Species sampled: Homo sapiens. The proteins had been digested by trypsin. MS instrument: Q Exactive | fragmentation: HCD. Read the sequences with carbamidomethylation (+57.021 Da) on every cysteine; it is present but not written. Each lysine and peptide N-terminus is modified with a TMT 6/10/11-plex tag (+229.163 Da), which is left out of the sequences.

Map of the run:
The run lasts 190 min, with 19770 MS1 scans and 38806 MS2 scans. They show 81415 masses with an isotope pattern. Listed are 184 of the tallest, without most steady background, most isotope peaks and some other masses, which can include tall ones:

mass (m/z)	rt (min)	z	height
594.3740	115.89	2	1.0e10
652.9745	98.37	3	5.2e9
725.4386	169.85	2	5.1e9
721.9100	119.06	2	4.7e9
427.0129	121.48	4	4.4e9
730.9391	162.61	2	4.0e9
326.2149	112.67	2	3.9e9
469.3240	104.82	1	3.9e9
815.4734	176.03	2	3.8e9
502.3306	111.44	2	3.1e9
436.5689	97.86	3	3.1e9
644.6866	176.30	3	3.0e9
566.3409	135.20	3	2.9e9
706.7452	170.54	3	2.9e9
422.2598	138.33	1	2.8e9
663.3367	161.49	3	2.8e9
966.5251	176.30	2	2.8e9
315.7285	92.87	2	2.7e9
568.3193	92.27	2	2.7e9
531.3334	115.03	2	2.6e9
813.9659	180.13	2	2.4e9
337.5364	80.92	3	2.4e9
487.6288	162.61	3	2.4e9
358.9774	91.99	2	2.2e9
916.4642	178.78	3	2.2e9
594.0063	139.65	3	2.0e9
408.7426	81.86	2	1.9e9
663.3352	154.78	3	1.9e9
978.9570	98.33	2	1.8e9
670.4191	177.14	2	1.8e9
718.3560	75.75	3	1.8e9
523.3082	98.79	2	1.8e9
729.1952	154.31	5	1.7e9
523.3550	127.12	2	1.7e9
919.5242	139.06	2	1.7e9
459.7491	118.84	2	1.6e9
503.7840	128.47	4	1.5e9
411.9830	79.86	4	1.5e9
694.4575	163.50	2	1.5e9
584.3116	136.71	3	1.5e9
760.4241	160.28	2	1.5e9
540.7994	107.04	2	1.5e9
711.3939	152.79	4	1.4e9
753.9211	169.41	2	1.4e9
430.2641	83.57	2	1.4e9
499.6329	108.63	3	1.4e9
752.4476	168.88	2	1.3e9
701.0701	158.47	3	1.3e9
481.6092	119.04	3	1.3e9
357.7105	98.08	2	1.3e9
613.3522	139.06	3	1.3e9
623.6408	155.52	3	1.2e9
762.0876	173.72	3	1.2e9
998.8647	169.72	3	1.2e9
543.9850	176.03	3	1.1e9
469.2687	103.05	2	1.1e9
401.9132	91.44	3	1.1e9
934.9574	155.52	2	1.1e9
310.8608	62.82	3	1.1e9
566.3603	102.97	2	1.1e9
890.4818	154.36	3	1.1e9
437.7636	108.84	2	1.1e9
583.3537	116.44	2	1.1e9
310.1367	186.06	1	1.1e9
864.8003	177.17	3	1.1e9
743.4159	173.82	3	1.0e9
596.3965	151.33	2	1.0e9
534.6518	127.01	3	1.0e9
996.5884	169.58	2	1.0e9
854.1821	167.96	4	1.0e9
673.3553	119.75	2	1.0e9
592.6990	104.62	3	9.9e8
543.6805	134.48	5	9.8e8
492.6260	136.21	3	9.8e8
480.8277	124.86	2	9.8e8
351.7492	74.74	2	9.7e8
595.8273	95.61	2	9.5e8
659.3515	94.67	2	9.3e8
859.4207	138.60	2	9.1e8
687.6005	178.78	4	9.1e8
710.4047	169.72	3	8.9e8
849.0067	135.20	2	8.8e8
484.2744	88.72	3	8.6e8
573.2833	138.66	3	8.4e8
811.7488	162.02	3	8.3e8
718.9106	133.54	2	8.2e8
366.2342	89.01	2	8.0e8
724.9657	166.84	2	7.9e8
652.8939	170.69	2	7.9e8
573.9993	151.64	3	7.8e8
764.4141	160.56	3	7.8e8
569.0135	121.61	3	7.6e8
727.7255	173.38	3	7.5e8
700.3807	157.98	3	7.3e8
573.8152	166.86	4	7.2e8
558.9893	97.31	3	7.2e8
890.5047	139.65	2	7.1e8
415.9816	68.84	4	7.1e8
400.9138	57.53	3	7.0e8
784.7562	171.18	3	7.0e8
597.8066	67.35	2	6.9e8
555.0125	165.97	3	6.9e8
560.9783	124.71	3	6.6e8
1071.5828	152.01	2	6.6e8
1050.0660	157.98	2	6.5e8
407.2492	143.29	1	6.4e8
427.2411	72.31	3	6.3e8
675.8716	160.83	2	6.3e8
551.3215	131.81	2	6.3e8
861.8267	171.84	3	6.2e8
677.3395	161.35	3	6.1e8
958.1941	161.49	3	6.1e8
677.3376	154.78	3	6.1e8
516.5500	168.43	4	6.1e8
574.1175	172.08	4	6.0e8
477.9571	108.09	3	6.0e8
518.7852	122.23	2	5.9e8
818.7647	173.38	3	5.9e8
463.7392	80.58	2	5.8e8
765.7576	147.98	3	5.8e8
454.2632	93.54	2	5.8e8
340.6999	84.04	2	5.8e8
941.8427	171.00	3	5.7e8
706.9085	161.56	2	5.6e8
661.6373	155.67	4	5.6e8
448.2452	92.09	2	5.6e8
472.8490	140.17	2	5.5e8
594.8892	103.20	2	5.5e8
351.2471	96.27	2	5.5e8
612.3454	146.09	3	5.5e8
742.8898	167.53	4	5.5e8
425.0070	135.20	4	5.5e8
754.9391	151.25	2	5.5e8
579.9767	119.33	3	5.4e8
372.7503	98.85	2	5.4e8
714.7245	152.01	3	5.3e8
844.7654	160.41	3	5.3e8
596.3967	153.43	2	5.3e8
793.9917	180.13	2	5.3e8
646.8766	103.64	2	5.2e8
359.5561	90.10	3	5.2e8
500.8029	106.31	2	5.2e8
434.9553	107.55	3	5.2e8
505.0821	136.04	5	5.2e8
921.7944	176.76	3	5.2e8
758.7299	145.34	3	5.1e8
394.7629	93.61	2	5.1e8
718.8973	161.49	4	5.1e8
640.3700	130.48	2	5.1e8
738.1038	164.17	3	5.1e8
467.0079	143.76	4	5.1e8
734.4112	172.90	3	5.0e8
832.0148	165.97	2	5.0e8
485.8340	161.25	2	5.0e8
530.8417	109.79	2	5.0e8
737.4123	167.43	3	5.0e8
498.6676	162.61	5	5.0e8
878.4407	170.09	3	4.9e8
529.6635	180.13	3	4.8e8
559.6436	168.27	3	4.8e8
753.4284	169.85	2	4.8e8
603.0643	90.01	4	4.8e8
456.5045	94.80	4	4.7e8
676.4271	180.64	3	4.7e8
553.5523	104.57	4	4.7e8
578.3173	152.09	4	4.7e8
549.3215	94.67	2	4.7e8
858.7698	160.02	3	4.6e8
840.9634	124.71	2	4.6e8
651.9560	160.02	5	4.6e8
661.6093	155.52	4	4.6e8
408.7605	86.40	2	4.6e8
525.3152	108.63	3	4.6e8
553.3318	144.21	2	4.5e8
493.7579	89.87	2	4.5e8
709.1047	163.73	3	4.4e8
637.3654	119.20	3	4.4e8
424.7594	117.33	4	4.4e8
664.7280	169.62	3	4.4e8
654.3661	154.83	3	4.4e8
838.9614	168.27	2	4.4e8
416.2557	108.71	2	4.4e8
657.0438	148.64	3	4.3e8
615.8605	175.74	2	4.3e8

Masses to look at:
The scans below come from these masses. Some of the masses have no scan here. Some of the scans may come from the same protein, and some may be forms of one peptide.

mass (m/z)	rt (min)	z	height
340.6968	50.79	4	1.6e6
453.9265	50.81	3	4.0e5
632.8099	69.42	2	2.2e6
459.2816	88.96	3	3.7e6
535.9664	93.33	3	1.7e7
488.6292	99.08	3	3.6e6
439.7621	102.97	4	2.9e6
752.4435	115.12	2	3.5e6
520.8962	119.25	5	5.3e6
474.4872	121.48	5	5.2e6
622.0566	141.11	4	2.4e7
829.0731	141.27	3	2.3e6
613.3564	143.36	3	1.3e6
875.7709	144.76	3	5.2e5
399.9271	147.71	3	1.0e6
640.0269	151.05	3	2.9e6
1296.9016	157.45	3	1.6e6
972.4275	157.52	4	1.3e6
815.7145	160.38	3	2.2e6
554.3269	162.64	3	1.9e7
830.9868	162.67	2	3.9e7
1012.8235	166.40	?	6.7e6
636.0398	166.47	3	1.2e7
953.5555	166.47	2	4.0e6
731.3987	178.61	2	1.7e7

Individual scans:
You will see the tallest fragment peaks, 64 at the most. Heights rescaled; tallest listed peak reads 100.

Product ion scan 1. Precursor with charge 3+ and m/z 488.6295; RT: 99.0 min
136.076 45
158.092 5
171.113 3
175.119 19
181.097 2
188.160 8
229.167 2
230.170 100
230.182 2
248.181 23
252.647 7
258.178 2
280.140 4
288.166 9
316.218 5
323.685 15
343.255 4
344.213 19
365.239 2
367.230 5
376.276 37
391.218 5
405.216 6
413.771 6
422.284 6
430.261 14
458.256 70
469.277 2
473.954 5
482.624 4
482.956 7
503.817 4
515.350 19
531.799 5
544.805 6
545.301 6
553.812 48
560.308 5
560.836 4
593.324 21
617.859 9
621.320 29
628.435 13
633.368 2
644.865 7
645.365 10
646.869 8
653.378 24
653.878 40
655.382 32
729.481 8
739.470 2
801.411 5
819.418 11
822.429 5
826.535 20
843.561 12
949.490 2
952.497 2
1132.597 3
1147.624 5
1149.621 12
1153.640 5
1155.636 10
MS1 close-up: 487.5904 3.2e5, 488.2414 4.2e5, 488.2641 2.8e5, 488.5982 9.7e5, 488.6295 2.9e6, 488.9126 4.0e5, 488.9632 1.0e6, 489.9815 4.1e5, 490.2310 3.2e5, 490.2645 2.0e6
Ion assignments: 376.276 (y1 +K), 843.561 (y5), 422.284 (y5²⁺), 503.817 (y6²⁺ +Y), 560.836 (y7²⁺ +N), 344.213 (b1 +N), 458.256 (b2 +N), 621.320 (b3 +Y), 819.418 (b5 +PT), 544.805 (b7²⁺ +IR), 515.350 (y2-NH3), 258.178 (y2-NH3²⁺), 628.435 (y3-NH3), 729.481 (y4-NH3), 826.535 (y5-NH3), 413.771 (y5-NH3²⁺), 801.411 (b5-H2O), 316.218 (a1), 430.261 (a2), 593.324 (a3), 482.624 (p-H2O³⁺), 482.956 (p-NH3³⁺), 136.076 (imm. Y), 230.170 (tag ion)
Proposed sequence: NNYPTIRK
Confidence: 99%
Protein: Vacuolar protein sorting-associated protein 33A (VPS33A, Q96AX1)

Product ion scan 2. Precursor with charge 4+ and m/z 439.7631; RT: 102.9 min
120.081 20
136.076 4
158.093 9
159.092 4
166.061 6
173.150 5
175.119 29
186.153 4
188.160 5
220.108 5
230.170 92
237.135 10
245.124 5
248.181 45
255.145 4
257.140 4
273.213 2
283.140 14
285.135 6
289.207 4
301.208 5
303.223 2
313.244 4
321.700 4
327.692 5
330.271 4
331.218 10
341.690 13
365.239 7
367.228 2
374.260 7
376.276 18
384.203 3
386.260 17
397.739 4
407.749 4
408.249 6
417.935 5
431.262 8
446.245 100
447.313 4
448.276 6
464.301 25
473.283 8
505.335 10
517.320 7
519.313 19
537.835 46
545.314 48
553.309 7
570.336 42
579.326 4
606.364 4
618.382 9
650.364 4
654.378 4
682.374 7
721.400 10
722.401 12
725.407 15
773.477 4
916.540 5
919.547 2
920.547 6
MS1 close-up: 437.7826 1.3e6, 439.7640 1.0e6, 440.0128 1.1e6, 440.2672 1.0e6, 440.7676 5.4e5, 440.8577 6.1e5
Ion assignments: no ion series assigned
Proposed sequence: not identified

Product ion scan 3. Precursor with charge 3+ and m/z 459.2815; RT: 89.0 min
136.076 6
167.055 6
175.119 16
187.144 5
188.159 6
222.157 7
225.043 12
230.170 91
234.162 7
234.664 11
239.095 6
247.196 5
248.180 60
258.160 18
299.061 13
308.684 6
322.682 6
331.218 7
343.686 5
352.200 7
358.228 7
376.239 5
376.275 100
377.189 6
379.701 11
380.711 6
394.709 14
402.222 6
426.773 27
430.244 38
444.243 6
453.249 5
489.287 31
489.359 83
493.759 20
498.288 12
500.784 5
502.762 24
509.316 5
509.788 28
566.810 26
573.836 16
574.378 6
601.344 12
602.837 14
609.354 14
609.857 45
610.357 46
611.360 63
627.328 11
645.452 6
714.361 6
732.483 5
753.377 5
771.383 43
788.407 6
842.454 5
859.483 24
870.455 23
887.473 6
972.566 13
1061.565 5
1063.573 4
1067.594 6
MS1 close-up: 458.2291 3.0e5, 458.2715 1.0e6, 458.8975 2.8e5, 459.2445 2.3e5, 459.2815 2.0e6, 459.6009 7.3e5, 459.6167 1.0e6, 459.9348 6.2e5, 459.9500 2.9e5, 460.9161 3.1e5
Ion assignments: 376.275 (y1 +K), 489.359 (y2 +L), 645.452 (y4 +GV), 732.483 (y5 +S), 509.316 (y7²⁺ +RE), 258.160 (b2²⁺ +ER), 322.682 (b3²⁺ +E), 788.407 (b5 +SG), 394.709 (b5²⁺), 887.473 (b6 +V), 444.243 (b6²⁺), 500.784 (b7²⁺ +L), 358.228 (y5-NH3²⁺), 498.288 (b2-NH3), 627.328 (b3-NH3), 714.361 (b4-NH3), 771.383 (b5-NH3), 870.455 (b6-NH3), 331.218 (a1), 859.483 (a6), 230.170 (tag ion)
Proposed sequence: ERESGVLK
Confidence: 99%
Protein: Non-structural maintenance of chromosomes element 1 homolog (NSMCE1, Q8WV22)

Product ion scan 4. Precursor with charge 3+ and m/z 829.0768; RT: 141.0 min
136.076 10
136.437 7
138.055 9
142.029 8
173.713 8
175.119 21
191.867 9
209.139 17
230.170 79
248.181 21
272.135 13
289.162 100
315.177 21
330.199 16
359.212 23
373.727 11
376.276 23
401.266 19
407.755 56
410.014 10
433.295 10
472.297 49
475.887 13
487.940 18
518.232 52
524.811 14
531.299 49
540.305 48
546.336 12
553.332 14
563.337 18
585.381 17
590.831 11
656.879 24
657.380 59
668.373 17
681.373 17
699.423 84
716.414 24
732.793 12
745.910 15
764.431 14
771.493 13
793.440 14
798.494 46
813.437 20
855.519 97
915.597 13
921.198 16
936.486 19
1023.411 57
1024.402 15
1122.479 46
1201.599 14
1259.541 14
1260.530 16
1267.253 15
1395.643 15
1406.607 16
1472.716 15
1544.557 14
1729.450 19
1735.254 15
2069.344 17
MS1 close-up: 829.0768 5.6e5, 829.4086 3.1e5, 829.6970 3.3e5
Ion assignments: 175.119 (y1 +R), 289.162 (y2 +N), 518.232 (y4 +ND), 1023.411 (y8), 1122.479 (y9 +V), 1259.541 (y10 +H), 1406.607 (y11 +F), 359.212 (b1 +E), 472.297 (b2 +I), 585.381 (b3 +I), 699.423 (b4 +N), 798.494 (b5 +V), 855.519 (b6 +G), 540.305 (b8²⁺ +HS), 272.135 (y2-NH3), 531.299 (b8-H2O²⁺), 230.170 (tag ion)
Proposed sequence: EIINVGHSFHVNFEDNDNR
Confidence: 99%
Protein: Carbonic anhydrase 1 (CA1, P00915)

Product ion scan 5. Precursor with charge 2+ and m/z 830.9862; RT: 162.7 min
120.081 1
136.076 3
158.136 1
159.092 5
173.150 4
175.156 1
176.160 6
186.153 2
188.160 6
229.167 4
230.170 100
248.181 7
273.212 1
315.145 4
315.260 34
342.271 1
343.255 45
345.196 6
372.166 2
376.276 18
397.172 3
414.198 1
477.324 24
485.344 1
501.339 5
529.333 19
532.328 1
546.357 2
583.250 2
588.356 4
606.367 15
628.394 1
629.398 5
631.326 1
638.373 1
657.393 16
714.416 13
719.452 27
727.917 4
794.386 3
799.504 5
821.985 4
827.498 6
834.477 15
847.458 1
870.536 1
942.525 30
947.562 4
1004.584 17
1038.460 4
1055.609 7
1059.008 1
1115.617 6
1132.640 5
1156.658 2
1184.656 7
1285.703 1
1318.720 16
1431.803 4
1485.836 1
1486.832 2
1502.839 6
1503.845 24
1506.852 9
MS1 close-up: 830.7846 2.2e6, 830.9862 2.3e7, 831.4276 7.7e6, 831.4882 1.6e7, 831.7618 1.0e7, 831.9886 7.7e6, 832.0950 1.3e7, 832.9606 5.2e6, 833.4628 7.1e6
Ion assignments: 376.276 (y1 +K), 477.324 (y2 +T), 606.367 (y3 +E), 719.452 (y4 +I), 834.477 (y5 +D), 947.562 (y6 +I), 1004.584 (y7 +G), 1132.640 (y8 +Q), 1318.720 (y9 +W), 343.255 (b1 +I), 529.333 (b2 +W), 657.393 (b3 +Q), 714.416 (b4 +G), 827.498 (b5 +I), 942.525 (b6 +D), 1055.609 (b7 +I), 1184.656 (b8 +E), 1285.703 (b9 +T), 588.356 (y3-H2O), 1115.617 (y8-NH3), 315.260 (a1), 501.339 (a2), 629.398 (a3), 799.504 (a5), 1156.658 (a8), 821.985 (p-H2O²⁺), 315.145 (internal WQ), 372.166 (internal WQG), 414.198 (internal QGID), 159.092 (imm. W), 230.170 (tag ion)
Proposed sequence: IWQGIDIETK
Confidence: 99%
Protein: Calcineurin B homologous protein 3 (TESC, Q96BS2)
Probably mixed in: DQGTYEDYVEGLRVFDK (3+, m/z 831.43): 631.326 (b4), 638.373 (y3), 794.386 (b5), 1038.460 (b7)

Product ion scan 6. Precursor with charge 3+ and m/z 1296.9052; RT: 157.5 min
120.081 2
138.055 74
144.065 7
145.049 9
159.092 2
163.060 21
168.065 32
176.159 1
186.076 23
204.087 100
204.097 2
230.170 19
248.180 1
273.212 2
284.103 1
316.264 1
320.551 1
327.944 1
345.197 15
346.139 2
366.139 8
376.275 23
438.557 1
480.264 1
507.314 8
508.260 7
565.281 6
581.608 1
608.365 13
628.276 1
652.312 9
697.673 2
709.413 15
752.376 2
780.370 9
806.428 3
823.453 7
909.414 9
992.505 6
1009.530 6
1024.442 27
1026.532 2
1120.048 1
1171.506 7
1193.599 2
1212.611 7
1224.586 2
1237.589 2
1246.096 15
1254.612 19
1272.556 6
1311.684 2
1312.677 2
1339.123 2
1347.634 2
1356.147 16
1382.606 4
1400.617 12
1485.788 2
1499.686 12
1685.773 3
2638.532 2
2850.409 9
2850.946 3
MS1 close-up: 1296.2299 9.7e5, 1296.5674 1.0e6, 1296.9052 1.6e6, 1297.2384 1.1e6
Ion assignments: 376.275 (y1 +K), 507.314 (y2 +M), 608.365 (y3 +T), 709.413 (y4 +T), 823.453 (y5 +N), 1009.530 (y6 +W), 345.197 (b1 +D), 508.260 (b2 +Y), 565.281 (b3 +G), 652.312 (b4 +S), 780.370 (b5 +Q), 909.414 (b6 +E), 1024.442 (b7 +D), 1171.506 (b8 +F), 1272.556 (b9 +T), 1400.617 (b10 +Q), 1499.686 (b11 +V), 1685.773 (b12 +W), 806.428 (y5-NH3), 992.505 (y6-NH3), 1382.606 (b10-H2O), 480.264 (a2), 752.376 (a5), 138.055 (HexNAc fragment), 144.065 (HexNAc fragment), 168.065 (HexNAc-2H2O), 186.076 (HexNAc-H2O), 204.087 (HexNAc), 366.139 (HexHexNAc), 1254.612 (Y0²⁺), 1356.147 (Y1²⁺), 120.081 (imm. F), 159.092 (imm. W), 230.170 (tag ion)
Proposed sequence: DYGSQEDFTQVWN(+1378.48)TTMK picked at isotope +2
Confidence: 90%
Protein: Tetraspanin-1 (TSPAN1, O60635)

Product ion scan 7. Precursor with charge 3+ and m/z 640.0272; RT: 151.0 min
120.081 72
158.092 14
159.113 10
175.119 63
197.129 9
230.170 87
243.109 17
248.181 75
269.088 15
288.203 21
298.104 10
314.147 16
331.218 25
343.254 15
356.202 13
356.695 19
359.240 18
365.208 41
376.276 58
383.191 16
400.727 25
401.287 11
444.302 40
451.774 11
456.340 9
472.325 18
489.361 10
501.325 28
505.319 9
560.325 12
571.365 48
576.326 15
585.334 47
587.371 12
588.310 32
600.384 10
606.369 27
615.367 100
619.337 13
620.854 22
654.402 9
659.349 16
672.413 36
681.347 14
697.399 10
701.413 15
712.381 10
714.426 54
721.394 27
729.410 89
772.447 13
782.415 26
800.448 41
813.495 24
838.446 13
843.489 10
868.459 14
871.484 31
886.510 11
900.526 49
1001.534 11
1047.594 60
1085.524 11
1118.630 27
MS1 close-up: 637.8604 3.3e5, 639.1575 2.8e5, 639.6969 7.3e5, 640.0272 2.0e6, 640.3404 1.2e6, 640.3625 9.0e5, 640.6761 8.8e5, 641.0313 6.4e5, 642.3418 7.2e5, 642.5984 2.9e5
Ion assignments: 175.119 (y1 +R), 288.203 (y2 +I), 401.287 (y3 +I), 472.325 (y4 +A), 600.384 (y5 +Q), 714.426 (y6 +N), 813.495 (y7 +V), 900.526 (y8 +S), 1047.594 (y9 +F), 1118.630 (y10 +A), 331.218 (b1 +T), 444.302 (b2 +L), 501.325 (b3 +G), 615.367 (b4 +N), 729.410 (b5 +N), 800.448 (b6 +A), 871.484 (b7 +A), 158.092 (y1-NH3), 697.399 (y6-NH3), 712.381 (b5-NH3), 1001.534 (b8-NH3), 587.371 (a4), 701.413 (a5), 772.447 (a6), 843.489 (a7), 243.109 (internal NQ), 314.147 (internal NQA), 120.081 (imm. F), 230.170 (tag ion)
Proposed sequence: TLGNNAAFSVNQAIIR
Confidence: 99%
Protein: Armadillo repeat-containing protein 10 (ARMC10, Q8N2F6)

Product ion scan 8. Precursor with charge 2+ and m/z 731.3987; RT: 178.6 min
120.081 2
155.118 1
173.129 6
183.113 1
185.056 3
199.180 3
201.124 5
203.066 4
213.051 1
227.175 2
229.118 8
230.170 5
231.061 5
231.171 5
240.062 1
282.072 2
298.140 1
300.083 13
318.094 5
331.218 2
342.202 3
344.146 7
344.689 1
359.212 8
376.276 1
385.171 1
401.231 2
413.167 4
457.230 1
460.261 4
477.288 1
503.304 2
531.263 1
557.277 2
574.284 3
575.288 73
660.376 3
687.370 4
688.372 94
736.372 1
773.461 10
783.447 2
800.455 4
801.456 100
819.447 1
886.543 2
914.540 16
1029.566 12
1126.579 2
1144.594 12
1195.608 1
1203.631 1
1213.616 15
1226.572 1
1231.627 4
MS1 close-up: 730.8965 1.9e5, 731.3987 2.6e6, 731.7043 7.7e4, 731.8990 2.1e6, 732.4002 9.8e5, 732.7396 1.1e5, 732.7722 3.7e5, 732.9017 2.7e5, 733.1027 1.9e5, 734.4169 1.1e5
Ion assignments: 231.171 (y2 +LV), 359.212 (b1 +E), 460.261 (b2 +T), 575.288 (b3 +D), 688.372 (b4 +L), 801.456 (b5 +L), 914.540 (b6 +L), 1029.566 (b7 +D), 1144.594 (b8 +D), 1231.627 (b9 +S), 557.277 (b3-H2O), 783.447 (b5-H2O), 1126.579 (b8-H2O), 1213.616 (b9-H2O), 331.218 (a1), 660.376 (a4), 773.461 (a5), 886.543 (a6), 1203.631 (a9), 173.129 (internal SL-CO), 183.113 (internal SL-H2O), 185.056 (internal DS-H2O), 199.180 (internal LL-CO), 201.124 (internal SL), 203.066 (internal DS), 227.175 (internal LL), 229.118 (internal DL), 231.061 (internal DD), 300.083 (internal DDS-H2O), 318.094 (internal DDS), 342.202 (internal DLL), 344.146 (internal LDD), 457.230 (internal LLDD), 230.170 (tag ion)
Proposed sequence: ETDLLLDDSLV
Confidence: 99%
Protein: Peroxiredoxin-5, mitochondrial (PRDX5, P30044)

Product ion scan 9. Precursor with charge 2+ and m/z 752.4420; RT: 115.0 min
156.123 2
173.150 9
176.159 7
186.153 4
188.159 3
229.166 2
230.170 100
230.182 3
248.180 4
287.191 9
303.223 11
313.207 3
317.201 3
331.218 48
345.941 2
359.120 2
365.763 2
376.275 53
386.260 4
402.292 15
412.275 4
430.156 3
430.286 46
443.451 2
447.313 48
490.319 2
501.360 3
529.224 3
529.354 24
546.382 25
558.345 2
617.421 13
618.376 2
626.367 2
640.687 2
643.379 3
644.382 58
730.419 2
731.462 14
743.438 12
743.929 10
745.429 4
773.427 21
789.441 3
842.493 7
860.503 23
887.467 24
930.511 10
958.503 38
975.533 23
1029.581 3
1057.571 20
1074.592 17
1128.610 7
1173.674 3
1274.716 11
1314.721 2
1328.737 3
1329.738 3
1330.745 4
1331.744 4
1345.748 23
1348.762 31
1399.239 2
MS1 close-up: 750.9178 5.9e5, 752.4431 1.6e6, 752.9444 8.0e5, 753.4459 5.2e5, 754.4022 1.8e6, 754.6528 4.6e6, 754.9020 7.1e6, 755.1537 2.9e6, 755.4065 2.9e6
Ion assignments: 376.275 (y1 +K), 447.313 (y2 +A), 546.382 (y3 +V), 617.421 (y4 +A), 731.462 (y5 +N), 860.503 (y6 +E), 975.533 (y7 +D), 1074.592 (y8 +V), 1173.674 (y9 +V), 331.218 (b1 +T), 430.286 (b2 +V), 529.354 (b3 +V), 644.382 (b4 +D), 773.427 (b5 +E), 887.467 (b6 +N), 958.503 (b7 +A), 1057.571 (b8 +V), 1128.610 (b9 +A), 842.493 (y6-H2O), 412.275 (b2-H2O), 626.367 (b4-H2O), 303.223 (a1), 402.292 (a2), 501.360 (a3), 745.429 (a5), 930.511 (a7), 1029.581 (a8), 743.438 (p-H2O²⁺), 743.929 (p-NH3²⁺), 359.120 (internal DEN), 430.156 (internal DENA), 230.170 (tag ion)
Proposed sequence: TVVDENAVAK
Confidence: 99%
Protein: All-trans-retinol dehydrogenase [NAD(+)] ADH1B (ADH1B, P00325) (or a close relative)

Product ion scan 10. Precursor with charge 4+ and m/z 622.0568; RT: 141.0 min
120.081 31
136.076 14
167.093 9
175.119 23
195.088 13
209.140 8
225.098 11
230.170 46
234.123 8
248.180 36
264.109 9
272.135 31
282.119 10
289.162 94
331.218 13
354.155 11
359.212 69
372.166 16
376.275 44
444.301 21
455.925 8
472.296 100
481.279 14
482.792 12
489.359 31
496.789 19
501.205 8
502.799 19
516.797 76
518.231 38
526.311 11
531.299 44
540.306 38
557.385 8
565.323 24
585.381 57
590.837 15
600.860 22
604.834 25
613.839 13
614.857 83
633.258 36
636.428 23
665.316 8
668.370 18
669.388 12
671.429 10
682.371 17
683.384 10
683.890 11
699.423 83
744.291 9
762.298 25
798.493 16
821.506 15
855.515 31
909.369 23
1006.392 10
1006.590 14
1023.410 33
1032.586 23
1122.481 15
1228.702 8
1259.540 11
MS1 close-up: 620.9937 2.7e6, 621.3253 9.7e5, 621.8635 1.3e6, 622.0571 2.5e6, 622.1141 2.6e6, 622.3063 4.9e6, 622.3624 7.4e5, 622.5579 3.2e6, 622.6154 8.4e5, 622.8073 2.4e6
Same neutral mass as scan 4, in a different charge state and at about the same time. Shared peaks include scan 4's b6, b8²⁺, y1, y2, y4, y8, y9 and y10.
Ion assignments: 175.119 (y1 +R), 289.162 (y2 +N), 518.231 (y4 +ND), 633.258 (y5 +D), 762.298 (y6 +E), 909.369 (y7 +F), 1023.410 (y8 +N), 1122.481 (y9 +V), 1259.540 (y10 +H), 359.212 (b1 +E), 472.296 (b2 +I), 585.381 (b3 +I), 699.423 (b4 +N), 798.493 (b5 +V), 855.515 (b6 +G), 496.789 (b7²⁺ +H), 540.306 (b8²⁺ +S), 613.839 (b9²⁺ +F), 682.371 (b10²⁺ +H), 272.135 (y2-NH3), 501.205 (y4-NH3), 744.291 (y6-H2O), 1006.392 (y8-NH3), 531.299 (b8-H2O²⁺), 604.834 (b9-H2O²⁺), 331.218 (a1), 444.301 (a2), 557.385 (a3), 671.429 (a4), 167.093 (internal GH-CO), 195.088 (internal GH), 225.098 (internal HS), 264.109 (internal GHS-H2O), 282.119 (internal GHS), 354.155 (internal HSF-H2O), 372.166 (internal HSF), 120.081 (imm. F), 230.170 (tag ion)
Proposed sequence: EIINVGHSFHVNFEDNDNR
Confidence: 99%
Protein: Carbonic anhydrase 1 (CA1, P00915)

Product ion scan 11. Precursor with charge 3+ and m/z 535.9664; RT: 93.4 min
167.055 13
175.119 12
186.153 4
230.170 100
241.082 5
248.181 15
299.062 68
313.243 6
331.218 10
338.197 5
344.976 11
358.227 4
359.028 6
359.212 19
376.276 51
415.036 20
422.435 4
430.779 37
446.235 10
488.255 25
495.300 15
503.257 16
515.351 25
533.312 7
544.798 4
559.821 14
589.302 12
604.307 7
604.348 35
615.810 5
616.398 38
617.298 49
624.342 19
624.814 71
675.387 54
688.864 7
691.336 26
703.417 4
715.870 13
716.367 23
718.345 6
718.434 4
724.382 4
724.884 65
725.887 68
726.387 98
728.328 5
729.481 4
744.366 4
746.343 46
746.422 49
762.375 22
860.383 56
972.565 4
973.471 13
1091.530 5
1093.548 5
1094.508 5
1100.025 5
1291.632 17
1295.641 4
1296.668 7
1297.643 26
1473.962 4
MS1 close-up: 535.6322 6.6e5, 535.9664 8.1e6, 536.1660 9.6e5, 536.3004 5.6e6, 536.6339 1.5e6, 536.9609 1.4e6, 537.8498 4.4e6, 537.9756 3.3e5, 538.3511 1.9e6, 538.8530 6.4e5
Ion assignments: 376.276 (y1 +K), 430.779 (y5²⁺), 495.300 (y6²⁺ +E), 559.821 (y7²⁺ +E), 624.342 (y8²⁺ +E), 359.212 (b1 +E), 488.255 (b2 +E), 617.298 (b3 +E), 746.343 (b4 +E), 860.383 (b5 +N), 973.471 (b6 +L), 615.810 (b8²⁺ +TR), 515.351 (y2-NH3), 616.398 (y3-NH3), 729.481 (y4-NH3), 972.565 (y6-NH3), 728.328 (b4-H2O), 331.218 (a1), 589.302 (a3), 718.345 (a4), 230.170 (tag ion)
Proposed sequence: EEEENLTRK
Confidence: 99%
Protein: Cx9C motif-containing protein 4 (CMC4, P56277)

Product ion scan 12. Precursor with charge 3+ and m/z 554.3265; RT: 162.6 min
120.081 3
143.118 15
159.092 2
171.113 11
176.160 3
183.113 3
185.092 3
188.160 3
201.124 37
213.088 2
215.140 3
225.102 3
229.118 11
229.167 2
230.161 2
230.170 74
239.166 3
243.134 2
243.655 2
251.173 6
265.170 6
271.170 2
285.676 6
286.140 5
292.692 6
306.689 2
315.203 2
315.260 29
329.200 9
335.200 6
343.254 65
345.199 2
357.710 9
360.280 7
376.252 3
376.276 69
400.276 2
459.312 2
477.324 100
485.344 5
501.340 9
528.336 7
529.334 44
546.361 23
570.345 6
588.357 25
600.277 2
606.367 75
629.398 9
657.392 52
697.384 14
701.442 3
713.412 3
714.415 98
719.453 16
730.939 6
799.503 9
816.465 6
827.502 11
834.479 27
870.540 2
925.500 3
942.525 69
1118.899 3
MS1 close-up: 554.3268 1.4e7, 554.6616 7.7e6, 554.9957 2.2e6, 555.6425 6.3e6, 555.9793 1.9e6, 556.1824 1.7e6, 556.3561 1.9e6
The same neutral mass as scan 5, at another charge and at about the same time. The peaks in common include scan 5's b4, b5, b6, y1, y2, y3, y4 and y5.
Ion assignments: 376.276 (y1 +K), 477.324 (y2 +T), 239.166 (y2²⁺), 606.367 (y3 +E), 719.453 (y4 +I), 834.479 (y5 +D), 343.254 (b1 +I), 529.334 (b2 +W), 657.392 (b3 +Q), 714.415 (b4 +G), 827.502 (b5 +I), 942.525 (b6 +D), 459.312 (y2-H2O), 230.161 (y2-H2O²⁺), 588.357 (y3-H2O), 701.442 (y4-H2O), 816.465 (y5-H2O), 697.384 (b4-NH3), 925.500 (b6-NH3), 315.260 (a1), 501.340 (a2), 629.398 (a3), 799.503 (a5), 143.118 (internal GI-CO), 171.113 (internal GI), 201.124 (internal ID-CO), 215.140 (internal IE-CO), 229.118 (internal ID), 243.134 (internal IE), 286.140 (internal GID), 159.092 (imm. W), 230.170 (tag ion)
Proposed sequence: IWQGIDIETK
Confidence: 99%
Protein: Calcineurin B homologous protein 3 (TESC, Q96BS2)

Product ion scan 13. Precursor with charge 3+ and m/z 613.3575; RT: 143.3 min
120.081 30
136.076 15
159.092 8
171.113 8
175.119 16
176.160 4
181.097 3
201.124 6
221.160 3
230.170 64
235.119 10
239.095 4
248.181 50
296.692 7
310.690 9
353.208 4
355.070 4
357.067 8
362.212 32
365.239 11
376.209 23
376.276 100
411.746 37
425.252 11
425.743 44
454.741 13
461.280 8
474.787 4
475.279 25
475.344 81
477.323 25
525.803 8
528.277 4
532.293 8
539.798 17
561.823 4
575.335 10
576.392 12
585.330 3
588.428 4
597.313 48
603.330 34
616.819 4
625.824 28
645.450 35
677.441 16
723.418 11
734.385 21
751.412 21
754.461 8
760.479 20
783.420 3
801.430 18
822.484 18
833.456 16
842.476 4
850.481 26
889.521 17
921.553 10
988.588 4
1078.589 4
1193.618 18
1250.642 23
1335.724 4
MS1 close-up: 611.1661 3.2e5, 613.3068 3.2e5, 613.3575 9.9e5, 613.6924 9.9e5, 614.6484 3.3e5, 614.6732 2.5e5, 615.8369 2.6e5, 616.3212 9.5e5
Ion assignments: 376.276 (y1 +K), 475.344 (y2 +V), 588.428 (y3 +I), 645.450 (y4 +G), 760.479 (y5 +D), 889.521 (y6 +Q(+0.98)), 988.588 (y7 +V), 310.690 (b3²⁺ +RFS), 751.412 (b4 +M), 376.209 (b4²⁺), 850.481 (b5 +V), 425.743 (b5²⁺), 475.279 (b6²⁺ +V), 1078.589 (b7 +Q(+0.98)), 539.798 (b7²⁺), 1193.618 (b8 +D), 597.313 (b8²⁺), 1250.642 (b9 +G), 625.824 (b9²⁺), 734.385 (b4-NH3), 833.456 (b5-NH3), 616.819 (b9-H2O²⁺), 723.418 (a4), 822.484 (a5), 171.113 (internal GI), 120.081 (imm. F), 230.170 (tag ion)
Proposed sequence: RFSMVVQ(+0.98)DGIVK
Confidence: 99%
Protein: Peroxiredoxin-5, mitochondrial (PRDX5, P30044)

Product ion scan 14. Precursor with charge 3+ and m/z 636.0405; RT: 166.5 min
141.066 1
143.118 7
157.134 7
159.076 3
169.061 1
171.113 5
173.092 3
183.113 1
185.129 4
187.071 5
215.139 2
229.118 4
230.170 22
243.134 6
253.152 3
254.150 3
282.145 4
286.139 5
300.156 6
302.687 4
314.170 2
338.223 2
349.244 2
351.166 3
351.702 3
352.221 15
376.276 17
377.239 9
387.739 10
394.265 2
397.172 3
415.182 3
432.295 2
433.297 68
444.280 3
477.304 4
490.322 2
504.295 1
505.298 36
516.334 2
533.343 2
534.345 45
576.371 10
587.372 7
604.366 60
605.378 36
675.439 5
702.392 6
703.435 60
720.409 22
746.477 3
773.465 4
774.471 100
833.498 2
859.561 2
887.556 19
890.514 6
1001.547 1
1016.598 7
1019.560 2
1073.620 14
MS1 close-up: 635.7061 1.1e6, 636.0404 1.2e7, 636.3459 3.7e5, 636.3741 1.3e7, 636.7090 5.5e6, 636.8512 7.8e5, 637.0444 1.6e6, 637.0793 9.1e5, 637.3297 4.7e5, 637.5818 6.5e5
Ion assignments: 376.276 (y1 +K), 433.297 (y2 +G), 534.345 (y3 +T), 605.378 (y4 +A), 720.409 (y5 +D), 833.498 (y6 +L), 890.514 (y7 +G), 1019.560 (y8 +E), 377.239 (b1 +F), 505.298 (b2 +Q), 604.366 (b3 +V), 703.435 (b4 +V), 774.471 (b5 +A), 887.556 (b6 +I), 1016.598 (b7 +E), 1073.620 (b8 +G), 516.334 (y3-H2O), 587.372 (y4-H2O), 702.392 (y5-H2O), 351.702 (y5-H2O²⁺), 1001.547 (y8-H2O), 349.244 (a1), 477.304 (a2), 576.371 (a3), 675.439 (a4), 746.477 (a5), 859.561 (a6), 141.066 (internal TG-H2O), 143.118 (internal VA-CO), 157.134 (internal AI-CO), 159.076 (internal TG), 169.061 (internal EG-H2O), 171.113 (internal VA), 173.092 (internal AT), 185.129 (internal AI), 187.071 (internal EG), 215.139 (internal IE-CO), 229.118 (internal LD), 243.134 (internal IE), 282.145 (internal IEG-H2O), 286.139 (internal GLD), 300.156 (internal IEG), 314.170 (internal AIE), 415.182 (internal EGLD), 230.170 (tag ion)
Proposed sequence: FQVVAIEGLDATGK
Confidence: 99%
Protein: UMP-CMP kinase 2, mitochondrial (CMPK2, Q5EBM0)

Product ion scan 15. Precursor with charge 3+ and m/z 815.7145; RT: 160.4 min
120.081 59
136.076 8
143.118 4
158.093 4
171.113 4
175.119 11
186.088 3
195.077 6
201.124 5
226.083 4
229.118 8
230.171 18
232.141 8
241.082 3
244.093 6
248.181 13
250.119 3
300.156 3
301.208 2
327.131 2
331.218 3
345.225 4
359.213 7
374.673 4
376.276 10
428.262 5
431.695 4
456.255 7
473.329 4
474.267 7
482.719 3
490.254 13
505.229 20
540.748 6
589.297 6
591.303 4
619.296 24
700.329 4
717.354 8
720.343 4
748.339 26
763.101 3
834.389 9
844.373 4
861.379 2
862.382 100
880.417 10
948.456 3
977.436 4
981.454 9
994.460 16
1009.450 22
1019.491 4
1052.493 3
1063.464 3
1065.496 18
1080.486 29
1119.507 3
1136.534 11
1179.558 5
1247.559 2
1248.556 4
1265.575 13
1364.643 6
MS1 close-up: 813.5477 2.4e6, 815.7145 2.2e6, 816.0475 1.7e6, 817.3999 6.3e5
Ion assignments: no ion series assigned
Proposed sequence: not identified

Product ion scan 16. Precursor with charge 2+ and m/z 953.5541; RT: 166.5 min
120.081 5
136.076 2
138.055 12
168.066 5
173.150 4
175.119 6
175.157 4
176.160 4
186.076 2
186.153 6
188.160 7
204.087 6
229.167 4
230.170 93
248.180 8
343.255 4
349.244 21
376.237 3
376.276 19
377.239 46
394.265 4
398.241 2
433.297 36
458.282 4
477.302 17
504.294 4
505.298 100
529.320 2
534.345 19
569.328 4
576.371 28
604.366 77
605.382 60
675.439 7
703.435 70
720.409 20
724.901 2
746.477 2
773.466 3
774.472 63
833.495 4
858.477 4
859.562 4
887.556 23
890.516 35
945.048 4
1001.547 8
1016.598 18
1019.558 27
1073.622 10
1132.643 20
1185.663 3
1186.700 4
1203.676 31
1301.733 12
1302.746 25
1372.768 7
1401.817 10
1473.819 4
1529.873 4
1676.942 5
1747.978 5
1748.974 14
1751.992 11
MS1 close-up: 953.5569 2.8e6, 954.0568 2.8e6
Same neutral mass as scan 14, in a different charge state and at about the same time. Shared peaks include that scan's y1, y2, y3, y4, y5, y6, y7 and y8.
Ion assignments: 376.276 (y1 +K), 433.297 (y2 +G), 534.345 (y3 +T), 605.382 (y4 +A), 720.409 (y5 +D), 833.495 (y6 +L), 890.516 (y7 +G), 1019.558 (y8 +E), 1132.643 (y9 +I), 1203.676 (y10 +A), 1302.746 (y11 +V), 1401.817 (y12 +V), 1529.873 (y13 +Q), 377.239 (b1 +F), 505.298 (b2 +Q), 604.366 (b3 +V), 703.435 (b4 +V), 774.472 (b5 +A), 887.556 (b6 +I), 1016.598 (b7 +E), 1073.622 (b8 +G), 1186.700 (b9 +L), 1301.733 (b10 +D), 1372.768 (b11 +A), 1473.819 (b12 +T), 1001.547 (y8-H2O), 1185.663 (y10-H2O), 349.244 (a1), 477.302 (a2), 576.371 (a3), 675.439 (a4), 746.477 (a5), 859.562 (a6), 945.048 (p-NH3²⁺), 398.241 (internal QVVA), 120.081 (imm. F), 230.170 (tag ion)
Proposed sequence: FQVVAIEGLDATGK
Confidence: 99%
Protein: UMP-CMP kinase 2, mitochondrial (CMPK2, Q5EBM0)

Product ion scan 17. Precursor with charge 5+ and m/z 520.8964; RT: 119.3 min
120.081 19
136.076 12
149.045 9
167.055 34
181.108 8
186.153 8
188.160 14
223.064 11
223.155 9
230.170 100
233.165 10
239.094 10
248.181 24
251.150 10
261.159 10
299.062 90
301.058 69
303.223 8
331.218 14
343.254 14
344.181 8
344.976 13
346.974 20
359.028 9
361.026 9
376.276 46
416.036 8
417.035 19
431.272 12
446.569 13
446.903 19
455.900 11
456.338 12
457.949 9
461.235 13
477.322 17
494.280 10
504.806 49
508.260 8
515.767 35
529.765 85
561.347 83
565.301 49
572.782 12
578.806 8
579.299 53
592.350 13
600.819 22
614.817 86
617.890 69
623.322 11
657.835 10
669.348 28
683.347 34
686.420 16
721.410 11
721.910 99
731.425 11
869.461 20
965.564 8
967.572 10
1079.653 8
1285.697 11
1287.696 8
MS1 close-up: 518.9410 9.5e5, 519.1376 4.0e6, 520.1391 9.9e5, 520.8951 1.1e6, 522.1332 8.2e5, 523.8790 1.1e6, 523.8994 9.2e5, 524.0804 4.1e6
Ion assignments: 376.276 (y1 +K), 477.322 (y2 +T), 592.350 (y3 +D), 431.272 (y5²⁺ +LR), 504.806 (y6²⁺ +F), 561.347 (y7²⁺ +L), 617.890 (y8²⁺ +L), 686.420 (y9²⁺ +H), 457.949 (y9³⁺), 579.299 (b3 +YEG), 461.235 (b6²⁺ +GRE), 529.765 (b7²⁺ +H), 614.817 (b9²⁺ +VA), 683.347 (b10²⁺ +H), 455.900 (b10³⁺), 731.425 (y4-NH3), 494.280 (a2), 223.155 (internal HL-CO), 233.165 (internal LF-CO), 251.150 (internal HL), 261.159 (internal LF), 120.081 (imm. F), 136.076 (imm. Y), 230.170 (tag ion)
Proposed sequence: YEGGREHVAHLLFLRDTK picked at isotope +1
Confidence: 99%
Protein: Alpha-1-acid glycoprotein 2 (ORM2, P19652)

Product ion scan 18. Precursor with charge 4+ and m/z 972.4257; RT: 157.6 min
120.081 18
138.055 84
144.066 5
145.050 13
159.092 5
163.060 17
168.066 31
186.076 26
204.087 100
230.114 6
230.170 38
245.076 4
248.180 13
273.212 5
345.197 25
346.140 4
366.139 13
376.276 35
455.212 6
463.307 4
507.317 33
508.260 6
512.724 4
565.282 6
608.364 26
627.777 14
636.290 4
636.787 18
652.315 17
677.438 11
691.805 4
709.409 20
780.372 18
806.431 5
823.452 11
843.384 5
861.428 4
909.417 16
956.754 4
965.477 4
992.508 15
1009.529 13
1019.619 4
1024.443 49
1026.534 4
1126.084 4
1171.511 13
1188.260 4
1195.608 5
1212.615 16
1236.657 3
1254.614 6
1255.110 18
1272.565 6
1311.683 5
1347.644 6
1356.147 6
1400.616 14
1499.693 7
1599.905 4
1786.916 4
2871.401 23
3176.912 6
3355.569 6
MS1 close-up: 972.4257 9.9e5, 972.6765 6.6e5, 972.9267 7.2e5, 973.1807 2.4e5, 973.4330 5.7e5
Ion assignments: 376.276 (y1 +K), 507.317 (y2 +M), 608.364 (y3 +T), 709.409 (y4 +T), 823.452 (y5 +N), 1009.529 (y6 +W), 1236.657 (y8 +QV), 345.197 (b1 +D), 508.260 (b2 +Y), 565.282 (b3 +G), 652.315 (b4 +S), 780.372 (b5 +Q), 909.417 (b6 +E), 1024.443 (b7 +D), 1171.511 (b8 +F), 1272.565 (b9 +T), 1400.616 (b10 +Q), 1499.693 (b11 +V), 806.431 (y5-NH3), 992.508 (y6-NH3), 138.055 (HexNAc fragment), 144.066 (HexNAc fragment), 168.066 (HexNAc-2H2O), 186.076 (HexNAc-H2O), 204.087 (HexNAc), 366.139 (HexHexNAc), 1254.614 (Y0²⁺), 1356.147 (Y1²⁺), 230.114 (internal TQ), 245.076 (internal ED), 120.081 (imm. F), 159.092 (imm. W), 230.170 (tag ion)
Proposed sequence: DYGSQEDFTQVWN(+1378.48)TTMK
Confidence: 90%
Protein: Tetraspanin-1 (TSPAN1, O60635)

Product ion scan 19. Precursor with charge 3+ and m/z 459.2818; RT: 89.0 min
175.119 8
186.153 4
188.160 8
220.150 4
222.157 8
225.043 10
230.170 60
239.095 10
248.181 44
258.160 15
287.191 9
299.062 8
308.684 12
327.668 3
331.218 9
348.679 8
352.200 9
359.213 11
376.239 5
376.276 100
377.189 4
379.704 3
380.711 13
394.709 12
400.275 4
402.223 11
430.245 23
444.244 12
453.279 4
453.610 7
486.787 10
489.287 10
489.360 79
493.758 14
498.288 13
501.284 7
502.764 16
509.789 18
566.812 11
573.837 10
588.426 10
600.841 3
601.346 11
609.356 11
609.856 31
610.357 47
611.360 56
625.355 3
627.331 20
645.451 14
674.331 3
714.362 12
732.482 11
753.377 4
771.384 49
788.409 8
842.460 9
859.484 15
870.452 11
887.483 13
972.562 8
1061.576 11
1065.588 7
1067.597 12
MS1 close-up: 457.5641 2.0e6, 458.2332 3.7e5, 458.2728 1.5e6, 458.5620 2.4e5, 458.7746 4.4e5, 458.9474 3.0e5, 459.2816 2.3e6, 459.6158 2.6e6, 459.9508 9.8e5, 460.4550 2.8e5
The same precursor as scan 3 and at about the same time. Shared peaks include scan 3's b5, b5²⁺, b6, b6²⁺, y1, y2, y4 and y5.
Ion assignments: 376.276 (y1 +K), 489.360 (y2 +L), 588.426 (y3 +V), 645.451 (y4 +G), 732.482 (y5 +S), 359.213 (b1 +E), 258.160 (b2²⁺ +R), 788.409 (b5 +ESG), 394.709 (b5²⁺), 887.483 (b6 +V), 444.244 (b6²⁺), 498.288 (b2-NH3), 627.331 (b3-NH3), 714.362 (b4-NH3), 771.384 (b5-NH3), 870.452 (b6-NH3), 331.218 (a1), 859.484 (a6), 453.279 (p-H2O³⁺), 453.610 (p-NH3³⁺), 230.170 (tag ion)
Proposed sequence: ERESGVLK
Confidence: 99%
Protein: Non-structural maintenance of chromosomes element 1 homolog (NSMCE1, Q8WV22)

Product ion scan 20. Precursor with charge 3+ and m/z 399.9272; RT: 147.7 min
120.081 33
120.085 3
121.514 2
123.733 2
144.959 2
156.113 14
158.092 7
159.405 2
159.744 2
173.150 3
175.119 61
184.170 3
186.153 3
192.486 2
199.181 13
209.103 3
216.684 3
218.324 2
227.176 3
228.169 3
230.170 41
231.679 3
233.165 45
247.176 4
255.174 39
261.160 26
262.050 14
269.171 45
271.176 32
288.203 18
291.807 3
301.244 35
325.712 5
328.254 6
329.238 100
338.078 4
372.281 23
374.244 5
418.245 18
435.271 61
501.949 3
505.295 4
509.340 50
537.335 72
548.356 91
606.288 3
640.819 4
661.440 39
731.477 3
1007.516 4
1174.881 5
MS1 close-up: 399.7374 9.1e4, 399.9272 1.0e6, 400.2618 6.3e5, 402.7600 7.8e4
Ion assignments: 175.119 (y1 +R), 288.203 (y2 +L), 435.271 (y3 +F), 548.356 (y4 +L), 661.440 (y5 +L), 329.238 (b1 +V), 537.335 (b3 +AH), 269.171 (b3²⁺), 325.712 (b4²⁺ +L), 158.092 (y1-NH3), 271.176 (y2-NH3), 418.245 (y3-NH3), 301.244 (a1), 372.281 (a2), 509.340 (a3), 199.181 (internal LL-CO), 209.103 (internal AH), 227.176 (internal LL), 233.165 (internal LF-CO), 261.160 (internal LF), 374.244 (internal LLF), 120.081 (imm. F), 230.170 (tag ion)
Proposed sequence: VAHLLFLR
Confidence: 99%
Protein: Alpha-1-acid glycoprotein 2 (ORM2, P19652)

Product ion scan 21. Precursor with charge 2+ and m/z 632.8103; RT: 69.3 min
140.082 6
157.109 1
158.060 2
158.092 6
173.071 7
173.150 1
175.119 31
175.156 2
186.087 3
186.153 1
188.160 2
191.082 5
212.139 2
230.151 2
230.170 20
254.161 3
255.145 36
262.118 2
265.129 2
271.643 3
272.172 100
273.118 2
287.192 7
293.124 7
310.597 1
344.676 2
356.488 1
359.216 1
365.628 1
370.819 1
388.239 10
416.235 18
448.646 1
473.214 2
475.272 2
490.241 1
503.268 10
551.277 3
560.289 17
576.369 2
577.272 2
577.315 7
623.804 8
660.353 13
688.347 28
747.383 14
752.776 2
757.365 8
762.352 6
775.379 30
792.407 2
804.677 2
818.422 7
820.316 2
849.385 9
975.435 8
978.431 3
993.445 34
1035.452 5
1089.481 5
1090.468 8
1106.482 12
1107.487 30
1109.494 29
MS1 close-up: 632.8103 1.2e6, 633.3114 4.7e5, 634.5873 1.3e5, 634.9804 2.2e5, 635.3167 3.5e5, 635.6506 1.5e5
Ion assignments: 175.119 (y1 +R), 272.172 (y2 +P), 490.241 (y3 +W(+31.99)), 577.272 (y4 +S), 762.352 (y6 +GQ), 849.385 (y7 +S), 978.431 (y8 +E), 287.192 (b1 +G), 416.235 (b2 +E), 503.268 (b3 +S), 560.289 (b4 +G), 688.347 (b5 +Q), 775.379 (b6 +S), 993.445 (b7 +W(+31.99)), 157.109 (y1-H2O), 158.092 (y1-NH3), 254.161 (y2-H2O), 255.145 (y2-NH3), 473.214 (y3-NH3), 757.365 (b6-H2O), 975.435 (b7-H2O), 388.239 (a2), 475.272 (a3), 660.353 (a5), 747.383 (a6), 623.804 (p-H2O²⁺), 186.087 (internal GQ), 273.118 (internal SGQ), 230.170 (tag ion)
Proposed sequence: GESGQSW(+31.99)PR
Confidence: 90%
Protein: Prostaglandin E synthase 3 (PTGES3, Q15185)

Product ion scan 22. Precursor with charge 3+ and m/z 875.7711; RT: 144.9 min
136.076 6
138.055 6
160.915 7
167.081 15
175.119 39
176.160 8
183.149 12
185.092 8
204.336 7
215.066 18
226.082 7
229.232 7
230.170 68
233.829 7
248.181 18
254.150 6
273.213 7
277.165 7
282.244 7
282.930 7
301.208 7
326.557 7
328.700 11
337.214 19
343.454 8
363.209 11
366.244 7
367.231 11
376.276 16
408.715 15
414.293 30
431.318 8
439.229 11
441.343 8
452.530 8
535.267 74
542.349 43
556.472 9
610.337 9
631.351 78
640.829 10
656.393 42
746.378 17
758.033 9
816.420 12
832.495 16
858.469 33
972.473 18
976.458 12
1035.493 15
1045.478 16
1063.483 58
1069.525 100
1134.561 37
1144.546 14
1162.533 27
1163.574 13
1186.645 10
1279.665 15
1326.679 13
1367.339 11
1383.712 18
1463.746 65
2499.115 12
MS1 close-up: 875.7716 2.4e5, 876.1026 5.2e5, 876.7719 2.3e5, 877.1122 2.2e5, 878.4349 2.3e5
Ion assignments: 175.119 (y1 +R), 631.351 (y7), 746.378 (y8 +D), 972.473 (y10 +PE), 1069.525 (y11 +P), 535.267 (y11²⁺), 1279.665 (y13 +PL), 1463.746 (y15 +PS), 301.208 (b1 +A), 414.293 (b2 +L), 542.349 (b3 +Q), 656.393 (b4 +N), 816.420 (b5 +C), 976.458 (b6 +C), 1063.483 (b7 +S), 1045.478 (b7-H2O), 1144.546 (b8-H2O), 273.213 (a1), 1035.493 (a7), 167.081 (internal PS-H2O), 185.092 (internal PS), 230.170 (tag ion)
Proposed sequence: ALQNCCSVPSPLPPEDAGTGGLR
Confidence: 99%
Protein: Phostensin (PPP1R18, Q6NYC8)

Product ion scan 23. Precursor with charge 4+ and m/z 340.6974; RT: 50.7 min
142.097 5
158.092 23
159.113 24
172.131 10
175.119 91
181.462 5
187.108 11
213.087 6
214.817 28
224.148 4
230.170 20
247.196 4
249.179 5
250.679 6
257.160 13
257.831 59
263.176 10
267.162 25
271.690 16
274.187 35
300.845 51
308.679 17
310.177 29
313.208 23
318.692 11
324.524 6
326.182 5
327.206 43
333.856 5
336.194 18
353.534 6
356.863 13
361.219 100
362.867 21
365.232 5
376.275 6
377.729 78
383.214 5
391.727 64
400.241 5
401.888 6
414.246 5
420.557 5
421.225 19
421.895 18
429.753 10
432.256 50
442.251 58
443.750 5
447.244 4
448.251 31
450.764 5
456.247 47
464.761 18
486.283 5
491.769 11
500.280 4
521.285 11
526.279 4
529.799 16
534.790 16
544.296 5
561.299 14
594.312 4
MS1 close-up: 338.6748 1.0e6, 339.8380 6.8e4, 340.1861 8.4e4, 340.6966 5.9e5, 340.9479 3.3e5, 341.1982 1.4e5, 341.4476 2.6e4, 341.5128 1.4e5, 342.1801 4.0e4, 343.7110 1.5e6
Ion assignments: 175.119 (y1 +R), 274.187 (y2 +V), 361.219 (y3 +S), 432.256 (y4 +A), 561.299 (y5 +E), 271.690 (b2²⁺ +RR), 181.462 (b2³⁺), 224.148 (b3³⁺ +Q), 400.241 (b4²⁺ +E), 267.162 (b4³⁺), 464.761 (b5²⁺ +E), 310.177 (b5³⁺), 500.280 (b6²⁺ +A), 333.856 (b6³⁺), 362.867 (b7³⁺ +S), 158.092 (y1-NH3), 257.160 (y2-NH3), 414.246 (y4-H2O), 263.176 (b2-NH3²⁺), 327.206 (b3-NH3²⁺), 391.727 (b4-NH3²⁺), 456.247 (b5-NH3²⁺), 491.769 (b6-NH3²⁺), 534.790 (b7-H2O²⁺), 336.194 (p-H2O⁴⁺), 159.113 (internal SV-CO), 187.108 (internal SV), 230.170 (tag ion)
Proposed sequence: RRQEEASVR
Confidence: 99%
Protein: Phostensin (PPP1R18, Q6NYC8)

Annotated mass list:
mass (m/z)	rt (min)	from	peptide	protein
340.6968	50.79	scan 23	RRQEEASVR	PPP1R18
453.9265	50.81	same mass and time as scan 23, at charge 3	RRQEEASVR	PPP1R18
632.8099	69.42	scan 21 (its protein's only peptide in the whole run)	GESGQSW(+31.99)PR	PTGES3 (rests on one peptide)
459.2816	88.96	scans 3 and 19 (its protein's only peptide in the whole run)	ERESGVLK	NSMCE1 (rests on one peptide)
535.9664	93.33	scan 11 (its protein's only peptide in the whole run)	EEEENLTRK	CMC4 (rests on one peptide)
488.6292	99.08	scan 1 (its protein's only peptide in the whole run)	NNYPTIRK	VPS33A (rests on one peptide)
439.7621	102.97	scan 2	unknown	-
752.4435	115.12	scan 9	TVVDENAVAK	ADH1B (or a close relative)
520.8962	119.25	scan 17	YEGGREHVAHLLFLRDTK picked at isotope +1	ORM2
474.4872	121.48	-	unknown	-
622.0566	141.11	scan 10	EIINVGHSFHVNFEDNDNR	CA1
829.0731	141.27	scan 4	EIINVGHSFHVNFEDNDNR	CA1
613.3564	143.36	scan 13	RFSMVVQ(+0.98)DGIVK	PRDX5
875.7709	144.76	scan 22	ALQNCCSVPSPLPPEDAGTGGLR	PPP1R18
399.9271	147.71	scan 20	VAHLLFLR	ORM2
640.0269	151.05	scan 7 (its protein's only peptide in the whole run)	TLGNNAAFSVNQAIIR	ARMC10 (rests on one peptide)
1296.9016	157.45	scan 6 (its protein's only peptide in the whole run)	DYGSQEDFTQVWN(+1378.48)TTMK picked at isotope +2	TSPAN1 (rests on one peptide)
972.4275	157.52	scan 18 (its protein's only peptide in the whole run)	DYGSQEDFTQVWN(+1378.48)TTMK	TSPAN1 (rests on one peptide)
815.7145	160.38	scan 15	unknown	-
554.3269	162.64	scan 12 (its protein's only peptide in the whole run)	IWQGIDIETK	TESC (rests on one peptide)
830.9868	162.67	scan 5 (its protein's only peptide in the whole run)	IWQGIDIETK	TESC (rests on one peptide)
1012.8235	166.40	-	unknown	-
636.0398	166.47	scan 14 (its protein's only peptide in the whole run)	FQVVAIEGLDATGK	CMPK2 (rests on one peptide)
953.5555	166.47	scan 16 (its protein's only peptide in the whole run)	FQVVAIEGLDATGK	CMPK2 (rests on one peptide)
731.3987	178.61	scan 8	ETDLLLDDSLV	PRDX5

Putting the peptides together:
- Scans 8 and 13: 2 peptides of Peroxiredoxin-5, mitochondrial (PRDX5, P30044). These scans cover residues 160-170 and 180-191 of its 214 residues.
- Scans 17 and 20: 2 peptides of Alpha-1-acid glycoprotein 2 (ORM2, P19652). These scans cover residues 109-126 of its 201 residues.
- Scans 22 and 23: 2 peptides of Phostensin (PPP1R18, Q6NYC8). These scans cover residues 15-23 and 392-414 of its 613 residues.